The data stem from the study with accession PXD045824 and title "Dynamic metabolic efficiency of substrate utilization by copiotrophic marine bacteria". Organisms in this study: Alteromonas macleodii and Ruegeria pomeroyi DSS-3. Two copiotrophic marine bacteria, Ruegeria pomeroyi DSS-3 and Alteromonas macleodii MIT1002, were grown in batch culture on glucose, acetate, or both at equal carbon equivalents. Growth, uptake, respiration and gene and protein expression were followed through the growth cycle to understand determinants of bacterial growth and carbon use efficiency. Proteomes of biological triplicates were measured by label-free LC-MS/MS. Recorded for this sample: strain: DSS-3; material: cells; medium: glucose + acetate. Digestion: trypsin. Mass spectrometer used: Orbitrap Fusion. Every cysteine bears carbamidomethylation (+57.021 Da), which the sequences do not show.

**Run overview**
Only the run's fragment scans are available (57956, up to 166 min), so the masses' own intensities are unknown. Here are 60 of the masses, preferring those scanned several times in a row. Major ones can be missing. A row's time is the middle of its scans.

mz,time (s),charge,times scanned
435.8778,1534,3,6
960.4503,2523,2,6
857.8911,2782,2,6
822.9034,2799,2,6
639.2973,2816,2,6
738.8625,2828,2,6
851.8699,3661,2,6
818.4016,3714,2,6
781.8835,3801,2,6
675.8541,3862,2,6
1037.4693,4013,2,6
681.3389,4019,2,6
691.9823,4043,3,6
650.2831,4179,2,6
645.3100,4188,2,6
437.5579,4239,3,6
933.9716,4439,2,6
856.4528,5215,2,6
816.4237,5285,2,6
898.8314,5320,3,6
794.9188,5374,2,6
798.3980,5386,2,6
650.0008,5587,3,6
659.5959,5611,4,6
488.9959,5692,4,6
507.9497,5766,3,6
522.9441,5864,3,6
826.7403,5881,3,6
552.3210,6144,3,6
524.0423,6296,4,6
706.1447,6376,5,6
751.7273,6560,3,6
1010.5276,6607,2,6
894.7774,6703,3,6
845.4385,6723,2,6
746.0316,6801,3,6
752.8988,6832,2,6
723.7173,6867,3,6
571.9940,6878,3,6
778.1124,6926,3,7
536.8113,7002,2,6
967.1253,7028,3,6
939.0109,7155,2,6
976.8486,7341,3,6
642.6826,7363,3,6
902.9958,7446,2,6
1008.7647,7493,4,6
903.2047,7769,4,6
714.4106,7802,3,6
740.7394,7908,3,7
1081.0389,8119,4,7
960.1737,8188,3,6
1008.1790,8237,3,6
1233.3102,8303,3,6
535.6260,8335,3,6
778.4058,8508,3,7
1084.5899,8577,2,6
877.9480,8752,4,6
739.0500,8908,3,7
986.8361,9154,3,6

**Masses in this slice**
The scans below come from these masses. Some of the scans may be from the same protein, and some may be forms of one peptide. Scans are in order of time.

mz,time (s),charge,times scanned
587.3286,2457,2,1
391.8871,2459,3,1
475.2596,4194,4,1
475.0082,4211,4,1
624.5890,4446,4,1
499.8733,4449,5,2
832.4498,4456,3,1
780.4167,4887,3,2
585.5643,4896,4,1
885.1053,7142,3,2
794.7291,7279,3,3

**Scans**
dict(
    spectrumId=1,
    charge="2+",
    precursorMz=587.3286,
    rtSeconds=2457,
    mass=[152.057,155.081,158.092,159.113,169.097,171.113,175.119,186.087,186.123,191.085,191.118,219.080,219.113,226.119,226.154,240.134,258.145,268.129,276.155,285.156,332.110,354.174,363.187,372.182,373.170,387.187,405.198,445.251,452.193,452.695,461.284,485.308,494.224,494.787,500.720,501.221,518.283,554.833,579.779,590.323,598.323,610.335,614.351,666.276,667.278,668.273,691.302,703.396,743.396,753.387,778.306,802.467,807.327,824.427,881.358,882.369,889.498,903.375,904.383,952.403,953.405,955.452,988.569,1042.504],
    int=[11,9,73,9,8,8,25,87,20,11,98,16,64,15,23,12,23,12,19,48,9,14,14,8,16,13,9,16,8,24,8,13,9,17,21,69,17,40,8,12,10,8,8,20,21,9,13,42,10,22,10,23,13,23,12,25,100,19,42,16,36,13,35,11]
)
Peak annotations:
y2: 276.155
y3: 405.198
y4: 518.283
y6: 703.396
y7: 802.467
y8: 889.498
y8++: 445.251
y9: 988.569
y9++: 494.787
b2: 186.087
b3: 285.156
y2-H2O: 258.145
y3-H2O: 387.187
b3-NH3: 268.129
b4-H2O: 354.174
a2: 158.092
Best candidate: NAVSVGKIEEK
P(correct): 99%
Likely co-fragmented peptide: MSMAYETGKR, charge 2, m/z 587.27; its peaks: y1 175.119, b2 219.080, y4 461.284, y5 590.323, y6 753.387, y7 824.427, y9 1042.504

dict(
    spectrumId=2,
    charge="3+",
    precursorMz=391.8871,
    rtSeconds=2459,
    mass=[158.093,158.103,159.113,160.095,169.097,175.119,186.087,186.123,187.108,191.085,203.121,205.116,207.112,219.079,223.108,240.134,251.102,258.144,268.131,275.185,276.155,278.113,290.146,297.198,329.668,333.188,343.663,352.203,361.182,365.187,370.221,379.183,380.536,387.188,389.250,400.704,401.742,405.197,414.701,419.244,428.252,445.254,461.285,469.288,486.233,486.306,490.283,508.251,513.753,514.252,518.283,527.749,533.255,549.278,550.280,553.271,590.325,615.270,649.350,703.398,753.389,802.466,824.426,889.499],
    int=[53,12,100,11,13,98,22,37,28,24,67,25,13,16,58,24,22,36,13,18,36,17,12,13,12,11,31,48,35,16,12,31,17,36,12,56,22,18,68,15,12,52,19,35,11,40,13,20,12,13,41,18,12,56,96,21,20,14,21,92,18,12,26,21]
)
The same neutral mass as scan 1, in a different charge state and at about the same time. The peaks in common include that scan's b2, y2, y3, y4, y6, y7, y8 and y8++.
Peak annotations:
y2: 276.155
y3: 405.197
y4: 518.283
y6: 703.398
y6++: 352.203
y7: 802.466
y8: 889.499
y8++: 445.254
b2: 186.087
y2-H2O: 258.144
y3-H2O: 387.188
b3-NH3: 268.131
a2: 158.093
GKIE internal: 428.252
Best candidate: NAVSVGKIEEK
P(correct): 99%
Likely co-fragmented peptide: MSMAYETGKR, charge 3, m/z 391.85; its peaks: y1 175.119, b2 219.079, y4 461.285, y5 590.325, y6 753.389, y7 824.426

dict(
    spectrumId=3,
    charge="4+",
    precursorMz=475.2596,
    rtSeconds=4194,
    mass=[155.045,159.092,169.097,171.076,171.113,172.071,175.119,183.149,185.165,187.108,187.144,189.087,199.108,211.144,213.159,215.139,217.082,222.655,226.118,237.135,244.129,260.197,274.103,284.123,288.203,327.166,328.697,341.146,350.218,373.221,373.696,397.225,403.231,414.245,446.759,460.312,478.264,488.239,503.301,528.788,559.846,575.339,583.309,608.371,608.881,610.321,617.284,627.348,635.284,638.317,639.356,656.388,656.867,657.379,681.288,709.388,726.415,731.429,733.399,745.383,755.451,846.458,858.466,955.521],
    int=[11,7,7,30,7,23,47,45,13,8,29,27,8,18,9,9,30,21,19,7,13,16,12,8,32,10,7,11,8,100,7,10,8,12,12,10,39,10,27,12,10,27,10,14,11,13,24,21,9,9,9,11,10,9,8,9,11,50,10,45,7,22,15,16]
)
Peak annotations:
y1: 175.119
y3++: 222.655
y5: 656.388
y5++: 328.697
y6++: 397.225
y7++: 446.759
y8++: 503.301
y9++: 559.846
y10++: 608.371
b3: 341.146
b7: 681.288
y5-NH3: 639.356
Best candidate: NPEGPADPLIVHPDIRR as its M+2 isotope
P(correct): 99%

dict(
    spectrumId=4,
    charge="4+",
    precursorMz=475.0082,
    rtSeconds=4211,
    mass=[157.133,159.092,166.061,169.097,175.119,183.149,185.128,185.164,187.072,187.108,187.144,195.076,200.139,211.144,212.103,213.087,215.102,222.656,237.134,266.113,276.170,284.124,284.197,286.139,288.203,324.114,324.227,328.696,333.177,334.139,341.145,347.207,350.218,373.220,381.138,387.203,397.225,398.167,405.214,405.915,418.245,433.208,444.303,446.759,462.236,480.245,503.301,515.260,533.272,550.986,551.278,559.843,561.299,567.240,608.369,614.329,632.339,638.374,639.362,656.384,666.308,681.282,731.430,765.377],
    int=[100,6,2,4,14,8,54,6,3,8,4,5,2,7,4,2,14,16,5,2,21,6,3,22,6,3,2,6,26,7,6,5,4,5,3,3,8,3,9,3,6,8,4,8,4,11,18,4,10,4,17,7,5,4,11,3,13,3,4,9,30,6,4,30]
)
Peak annotations:
y1: 175.119
y3: 444.303
y3++: 222.656
y5: 656.384
y5++: 328.696
y6++: 397.225
y7++: 446.759
y8++: 503.301
y9++: 559.843
y10++: 608.369
y10+++: 405.915
b2: 212.103
b3: 341.145
b4: 398.167
b7: 681.282
y5-H2O: 638.374
y5-NH3: 639.362
b2-NH3: 195.076
b4-NH3: 381.138
PEG-H2O internal: 266.113
PEG internal: 284.124
PLI internal: 324.227
IVH internal: 350.218
PEGPAD internal: 567.240
Best candidate: NPEGPADPLIVHPDIRR as its M+1 isotope
P(correct): 99%

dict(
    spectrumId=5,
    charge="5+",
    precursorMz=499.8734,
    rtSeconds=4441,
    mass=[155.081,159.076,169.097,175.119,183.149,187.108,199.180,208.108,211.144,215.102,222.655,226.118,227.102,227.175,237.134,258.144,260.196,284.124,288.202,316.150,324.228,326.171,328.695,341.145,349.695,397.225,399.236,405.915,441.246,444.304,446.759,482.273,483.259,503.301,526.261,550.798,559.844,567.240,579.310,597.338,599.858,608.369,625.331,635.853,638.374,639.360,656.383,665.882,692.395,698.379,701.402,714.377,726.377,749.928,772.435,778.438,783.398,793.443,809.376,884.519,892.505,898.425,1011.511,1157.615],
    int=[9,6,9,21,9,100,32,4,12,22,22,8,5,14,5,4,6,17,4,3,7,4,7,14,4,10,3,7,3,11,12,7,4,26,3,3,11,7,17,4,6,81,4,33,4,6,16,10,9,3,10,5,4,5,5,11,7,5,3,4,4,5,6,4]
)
Peak annotations:
y1: 175.119
y3: 444.304
y3++: 222.655
y5: 656.383
y5++: 328.695
y6: 793.443
y6++: 397.225
y7: 892.505
y7++: 446.759
y8++: 503.301
y9++: 559.844
y10++: 608.369
y10+++: 405.915
y11++: 665.882
y12++: 701.402
y13++: 749.928
y14++: 778.438
b2: 215.102
b3: 316.150
b7: 714.377
y5-H2O: 638.374
y5-NH3: 639.360
y10-NH3++: 599.858
y12-H2O++: 692.395
a2: 187.108
GP internal: 155.081
TG internal: 159.076
PA internal: 169.097
PL-CO internal: 183.149
LI-CO internal: 199.180
PL internal: 211.144
GPA internal: 226.118
PE internal: 227.102
LI internal: 227.175
VH internal: 237.134
VTG internal: 258.144
PEG internal: 284.124
PLI internal: 324.228
DPL internal: 326.171
NPE internal: 341.145
GVKN internal: 399.236
PDIR internal: 482.273
PEGPAD internal: 567.240
Best candidate: DVTGVKNPEGPADPLIVHPDIRR
P(correct): 99%

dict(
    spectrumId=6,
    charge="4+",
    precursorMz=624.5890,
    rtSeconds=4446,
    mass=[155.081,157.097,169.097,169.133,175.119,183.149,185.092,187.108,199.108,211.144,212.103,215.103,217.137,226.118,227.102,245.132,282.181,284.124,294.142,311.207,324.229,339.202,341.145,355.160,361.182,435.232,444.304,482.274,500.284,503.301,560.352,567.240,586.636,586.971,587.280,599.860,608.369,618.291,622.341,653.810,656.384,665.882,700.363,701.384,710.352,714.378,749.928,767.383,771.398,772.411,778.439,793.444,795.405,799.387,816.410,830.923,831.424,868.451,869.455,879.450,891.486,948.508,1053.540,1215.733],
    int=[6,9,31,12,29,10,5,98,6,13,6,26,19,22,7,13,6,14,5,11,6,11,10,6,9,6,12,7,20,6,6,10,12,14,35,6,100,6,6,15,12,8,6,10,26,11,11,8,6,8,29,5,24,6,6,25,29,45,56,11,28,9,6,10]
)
Same neutral mass as scan 5, in a different charge state and at about the same time. The peaks in common include scan 5's y3, y5, y6, y8++, y10++, y11++, y13++ and y14++.
Peak annotations:
y1: 175.119
y3: 444.304
y5: 656.384
y6: 793.444
y8++: 503.301
y10: 1215.733
y10++: 608.369
y11++: 665.882
y13++: 749.928
y13+++: 500.284
y14++: 778.439
y16++: 891.486
y17++: 948.508
b2: 215.103
b7: 714.378
y10-NH3++: 599.860
b4-H2O: 355.160
a2: 187.108
GP internal: 155.081
GV internal: 157.097
PA internal: 169.097
PL-CO internal: 183.149
PE-CO internal: 199.108
PL internal: 211.144
NP internal: 212.103
GPA internal: 226.118
PE internal: 227.102
PEG internal: 284.124
PLI internal: 324.229
NPE internal: 341.145
PDIR internal: 482.274
PLIVH internal: 560.352
PEGPAD internal: 567.240
Best candidate: DVTGVKNPEGPADPLIVHPDIRR
P(correct): 99%

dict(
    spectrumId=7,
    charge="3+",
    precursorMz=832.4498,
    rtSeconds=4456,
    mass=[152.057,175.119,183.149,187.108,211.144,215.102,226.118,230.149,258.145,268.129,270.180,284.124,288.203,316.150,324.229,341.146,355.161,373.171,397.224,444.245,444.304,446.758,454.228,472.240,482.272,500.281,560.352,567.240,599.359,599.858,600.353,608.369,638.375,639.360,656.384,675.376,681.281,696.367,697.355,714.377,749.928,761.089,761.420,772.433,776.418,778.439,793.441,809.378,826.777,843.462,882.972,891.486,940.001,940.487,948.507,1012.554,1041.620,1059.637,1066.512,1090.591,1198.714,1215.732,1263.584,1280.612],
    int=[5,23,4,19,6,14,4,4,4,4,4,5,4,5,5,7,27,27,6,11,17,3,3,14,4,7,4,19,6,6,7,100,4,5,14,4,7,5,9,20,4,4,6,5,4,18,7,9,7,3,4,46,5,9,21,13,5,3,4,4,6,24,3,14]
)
Same neutral mass as scan 6, at another charge and at about the same time. Shared peaks include that scan's y5, y6, y10, y10++, y13++, y14++, y16++ and y17++.
Peak annotations:
y1: 175.119
y3: 444.304
y5: 656.384
y6: 793.441
y6++: 397.224
y7++: 446.758
y10: 1215.732
y10++: 608.369
y13++: 749.928
y14++: 778.439
y16++: 891.486
y17++: 948.507
y18++: 1012.554
y20++: 1090.591
y21+++: 761.089
b2: 215.102
b3: 316.150
b4: 373.171
b5: 472.240
b7: 714.377
b13: 1280.612
y5-H2O: 638.375
y5-NH3: 639.360
y6-NH3: 776.418
y10-NH3: 1198.714
y10-H2O++: 599.359
y10-NH3++: 599.858
y16-NH3++: 882.972
y17-NH3++: 940.001
b4-H2O: 355.161
b5-H2O: 454.228
b7-H2O: 696.367
b7-NH3: 697.355
b13-NH3: 1263.584
a2: 187.108
a5: 444.245
precursor-NH3+++: 826.777
PL-CO internal: 183.149
PL internal: 211.144
GPA internal: 226.118
VTG internal: 258.145
PEG internal: 284.124
PLI internal: 324.229
NPE internal: 341.146
PDIR internal: 482.272
PLIVH internal: 560.352
PEGPAD internal: 567.240
y10-NH3++ iso1: 600.353
y21+++ iso1: 761.420
Best candidate: DVTGVKNPEGPADPLIVHPDIRR
P(correct): 99%

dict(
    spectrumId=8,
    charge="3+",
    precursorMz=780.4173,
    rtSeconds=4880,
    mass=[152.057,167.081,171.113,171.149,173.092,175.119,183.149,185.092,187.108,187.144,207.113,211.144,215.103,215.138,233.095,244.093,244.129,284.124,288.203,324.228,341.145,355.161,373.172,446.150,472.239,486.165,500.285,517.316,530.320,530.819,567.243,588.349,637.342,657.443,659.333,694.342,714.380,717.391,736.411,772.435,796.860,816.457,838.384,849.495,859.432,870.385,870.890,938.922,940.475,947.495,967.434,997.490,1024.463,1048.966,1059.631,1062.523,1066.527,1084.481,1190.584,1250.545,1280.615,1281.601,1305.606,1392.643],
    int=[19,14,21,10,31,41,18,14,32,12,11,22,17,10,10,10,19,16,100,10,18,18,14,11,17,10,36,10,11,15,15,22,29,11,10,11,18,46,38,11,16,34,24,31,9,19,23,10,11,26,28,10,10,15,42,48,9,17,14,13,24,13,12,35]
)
Relative to scan 6, the neutral mass is about 156.10 Da lighter. The peaks in common include scan 6's b2, b7 and y1. Shifted by that mass, divided by the ion's charge: scan 6's y3 to 288.203 (y2 here), y5 to 500.285 (y4 here), y6 to 637.342 (y5 here), y10 to 1059.631 (y9 here), y10++ to 530.320 (y9++ here).
Peak annotations:
y1: 175.119
y2: 288.203
y4: 500.285
y5: 637.342
y6: 736.411
y7: 849.495
y9: 1059.631
y9++: 530.320
b2: 215.103
b4: 373.172
b5: 472.239
b7: 714.380
b9: 940.475
b10: 997.490
b13: 1280.615
b4-H2O: 355.161
a2: 187.108
PEG internal: 284.124
PLI internal: 324.228
NPE internal: 341.145
PEGPAD internal: 567.243
Best candidate: DVTGVKNPEGPADPLIVHPDIR
P(correct): 99%

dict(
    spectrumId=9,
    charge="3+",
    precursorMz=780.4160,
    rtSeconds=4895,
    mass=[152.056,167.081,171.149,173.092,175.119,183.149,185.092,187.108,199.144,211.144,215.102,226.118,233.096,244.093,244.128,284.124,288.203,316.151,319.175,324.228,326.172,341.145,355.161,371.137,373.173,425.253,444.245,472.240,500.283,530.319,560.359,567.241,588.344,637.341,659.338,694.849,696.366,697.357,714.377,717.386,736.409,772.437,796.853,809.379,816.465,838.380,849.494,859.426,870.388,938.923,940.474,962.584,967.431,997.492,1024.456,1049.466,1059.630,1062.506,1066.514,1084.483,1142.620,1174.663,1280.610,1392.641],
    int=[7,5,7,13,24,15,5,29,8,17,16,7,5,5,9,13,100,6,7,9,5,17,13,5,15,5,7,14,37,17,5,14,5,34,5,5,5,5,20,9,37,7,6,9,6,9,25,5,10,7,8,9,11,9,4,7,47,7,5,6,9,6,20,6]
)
The same precursor as scan 8 and at about the same time. Shared peaks include that scan's y1, y2, y4, y5, y6, y7, y9 and y9++.
Peak annotations:
y1: 175.119
y2: 288.203
y4: 500.283
y5: 637.341
y5++: 319.175
y6: 736.409
y7: 849.494
y7++: 425.253
y8: 962.584
y9: 1059.630
y9++: 530.319
y10: 1174.663
b2: 215.102
b3: 316.151
b4: 373.173
b5: 472.240
b7: 714.377
b9: 940.474
b10: 997.492
b13: 1280.610
b4-H2O: 355.161
b7-H2O: 696.366
b7-NH3: 697.357
a2: 187.108
a5: 444.245
PL-CO internal: 183.149
PL internal: 211.144
GPA internal: 226.118
PEG internal: 284.124
PLI internal: 324.228
DPL internal: 326.172
NPE internal: 341.145
PLIVH internal: 560.359
PEGPAD internal: 567.241
Best candidate: DVTGVKNPEGPADPLIVHPDIR
P(correct): 99%

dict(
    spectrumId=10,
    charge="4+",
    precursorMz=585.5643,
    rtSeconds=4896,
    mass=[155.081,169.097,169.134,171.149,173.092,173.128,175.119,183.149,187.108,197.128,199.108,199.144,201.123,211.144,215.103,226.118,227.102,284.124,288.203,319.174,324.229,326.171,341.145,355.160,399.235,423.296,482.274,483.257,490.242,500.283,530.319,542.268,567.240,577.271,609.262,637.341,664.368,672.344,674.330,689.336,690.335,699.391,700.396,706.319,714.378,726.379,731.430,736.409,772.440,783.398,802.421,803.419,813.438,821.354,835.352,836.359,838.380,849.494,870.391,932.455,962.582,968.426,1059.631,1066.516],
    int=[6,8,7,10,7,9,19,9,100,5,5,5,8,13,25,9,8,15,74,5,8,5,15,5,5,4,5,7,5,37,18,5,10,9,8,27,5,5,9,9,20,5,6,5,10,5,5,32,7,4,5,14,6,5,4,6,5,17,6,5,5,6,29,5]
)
The same neutral mass as scan 9, in a different charge state and at about the same time. Recurring here: scan 9's y4, y5, y5++, y6, y7, y8, y9 and y9++.
Peak annotations:
y1: 175.119
y2: 288.203
y4: 500.283
y5: 637.341
y5++: 319.174
y6: 736.409
y7: 849.494
y8: 962.582
y9: 1059.631
y9++: 530.319
y15++: 813.438
b2: 215.103
b7: 714.378
b14++: 689.336
b16++: 802.421
y4-H2O: 482.274
y4-NH3: 483.257
b4-H2O: 355.160
b10-H2O++: 490.242
a2: 187.108
GP internal: 155.081
PA internal: 169.097
VT-CO internal: 173.128
PL-CO internal: 183.149
PE-CO internal: 199.108
VT internal: 201.123
PL internal: 211.144
GPA internal: 226.118
PE internal: 227.102
PEG internal: 284.124
PLI internal: 324.229
DPL internal: 326.171
NPE internal: 341.145
GVKN internal: 399.235
PLIV internal: 423.296
PEGPAD internal: 567.240
Best candidate: DVTGVKNPEGPADPLIVHPDIR
P(correct): 99%

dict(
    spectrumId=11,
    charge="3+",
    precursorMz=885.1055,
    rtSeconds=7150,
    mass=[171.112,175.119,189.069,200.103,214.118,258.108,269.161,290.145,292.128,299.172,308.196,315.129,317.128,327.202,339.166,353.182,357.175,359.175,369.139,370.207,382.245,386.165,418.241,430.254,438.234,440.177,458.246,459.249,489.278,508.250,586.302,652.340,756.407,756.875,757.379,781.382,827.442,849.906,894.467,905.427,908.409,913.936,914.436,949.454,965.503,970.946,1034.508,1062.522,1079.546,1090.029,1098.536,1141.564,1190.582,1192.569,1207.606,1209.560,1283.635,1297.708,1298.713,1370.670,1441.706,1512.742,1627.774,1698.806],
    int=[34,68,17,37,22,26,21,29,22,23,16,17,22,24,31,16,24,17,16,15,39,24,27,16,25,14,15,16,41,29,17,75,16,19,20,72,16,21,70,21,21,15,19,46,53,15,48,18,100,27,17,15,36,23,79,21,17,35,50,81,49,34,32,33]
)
Peak annotations:
y1: 175.119
y2: 290.145
y3: 418.241
y4: 489.278
y5: 652.340
y6: 781.382
y7: 894.467
y8: 965.503
y9: 1079.546
y10: 1207.606
y11: 1370.670
y12: 1441.706
y13: 1512.742
y13++: 756.875
y14: 1627.774
y15: 1698.806
y15++: 849.906
y16++: 913.936
y17++: 949.454
y19++: 1034.508
y20++: 1098.536
y22++: 1192.569
b2: 171.112
b4: 327.202
b5: 458.246
b6: 586.302
b8: 756.407
b9: 827.442
b12: 1141.564
b14: 1283.635
y9-NH3: 1062.522
y10-NH3: 1190.582
y16-NH3++: 905.427
y20-NH3++: 1090.029
GM internal: 189.069
AQ internal: 200.103
GVG internal: 214.118
ADA internal: 258.108
YQ internal: 292.128
QGL internal: 299.172
QAD internal: 315.129
GMQ internal: 317.128
QGLA internal: 370.207
AQAD internal: 386.165
y13++ iso1: 757.379
y16++ iso1: 914.436
Best candidate: LGVGMQGLAQADAAYQNALEYAKDR
P(correct): 99%

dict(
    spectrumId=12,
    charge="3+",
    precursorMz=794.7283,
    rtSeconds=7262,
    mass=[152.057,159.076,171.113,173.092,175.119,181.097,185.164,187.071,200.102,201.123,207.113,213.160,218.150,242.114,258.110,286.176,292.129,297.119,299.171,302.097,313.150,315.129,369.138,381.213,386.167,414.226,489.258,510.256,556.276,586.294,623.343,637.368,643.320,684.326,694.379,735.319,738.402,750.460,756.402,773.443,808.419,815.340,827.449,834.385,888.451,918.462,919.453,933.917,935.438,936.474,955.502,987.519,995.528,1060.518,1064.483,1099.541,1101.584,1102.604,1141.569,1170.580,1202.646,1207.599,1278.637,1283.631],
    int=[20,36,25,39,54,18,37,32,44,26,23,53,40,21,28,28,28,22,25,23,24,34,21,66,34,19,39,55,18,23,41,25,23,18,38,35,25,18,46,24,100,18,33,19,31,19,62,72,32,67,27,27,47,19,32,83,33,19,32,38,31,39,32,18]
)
Relative to scan 11, this peptide measures about 271.13 Da lighter. Recurring here: that scan's b2, b6, b8, b9, b12 and b14. Moved by the same mass: that scan's y4 to 218.150 (y2 here), y5 to 381.213 (y3 here), y6 to 510.256 (y4 here), y7 to 623.343 (y5 here), y8 to 694.379 (y6 here).
Peak annotations:
y2: 218.150
y3: 381.213
y4: 510.256
y5: 623.343
y6: 694.379
y7: 808.419
y8: 936.474
y9: 1099.541
y10: 1170.580
b2: 171.113
b6: 586.294
b7: 643.320
b8: 756.402
b9: 827.449
b10: 955.502
b12: 1141.569
b14: 1283.631
y2-NH3: 201.123
y8-H2O: 918.462
y8-NH3: 919.453
b8-H2O: 738.402
AD-CO internal: 159.076
AD internal: 187.071
AQ internal: 200.102
ADA internal: 258.110
YQ internal: 292.129
QGL internal: 299.171
QAD internal: 315.129
AQAD internal: 386.167
Best candidate: LGVGMQGLAQADAAYQNALEYAK
P(correct): 99%

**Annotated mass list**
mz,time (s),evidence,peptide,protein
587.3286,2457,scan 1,NAVSVGKIEEK,3-methylmercaptopropionyl-CoA dehydrogenase (Q5LPD3)
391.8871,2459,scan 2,NAVSVGKIEEK,3-methylmercaptopropionyl-CoA dehydrogenase (Q5LPD3)
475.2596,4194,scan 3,NPEGPADPLIVHPDIRR as its M+2 isotope,3-methylmercaptopropionyl-CoA dehydrogenase (Q5LPD3)
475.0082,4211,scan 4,NPEGPADPLIVHPDIRR as its M+1 isotope,3-methylmercaptopropionyl-CoA dehydrogenase (Q5LPD3)
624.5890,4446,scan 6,DVTGVKNPEGPADPLIVHPDIRR,3-methylmercaptopropionyl-CoA dehydrogenase (Q5LPD3)
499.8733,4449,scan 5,DVTGVKNPEGPADPLIVHPDIRR,3-methylmercaptopropionyl-CoA dehydrogenase (Q5LPD3)
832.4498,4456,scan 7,DVTGVKNPEGPADPLIVHPDIRR,3-methylmercaptopropionyl-CoA dehydrogenase (Q5LPD3)
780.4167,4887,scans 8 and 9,DVTGVKNPEGPADPLIVHPDIR,3-methylmercaptopropionyl-CoA dehydrogenase (Q5LPD3)
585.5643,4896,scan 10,DVTGVKNPEGPADPLIVHPDIR,3-methylmercaptopropionyl-CoA dehydrogenase (Q5LPD3)
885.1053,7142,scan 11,LGVGMQGLAQADAAYQNALEYAKDR,3-methylmercaptopropionyl-CoA dehydrogenase (Q5LPD3)
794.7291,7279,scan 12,LGVGMQGLAQADAAYQNALEYAK,3-methylmercaptopropionyl-CoA dehydrogenase (Q5LPD3)

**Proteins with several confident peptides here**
- Scans 1, 2, 3, 4, 5, 6, 7, 8, 9, 10, 11 and 12: 6 peptides of 3-methylmercaptopropionyl-CoA dehydrogenase (SPO2915, Q5LPD3). These scans cover residues 245-255, 295-319 and 324-346 of its 593 residues.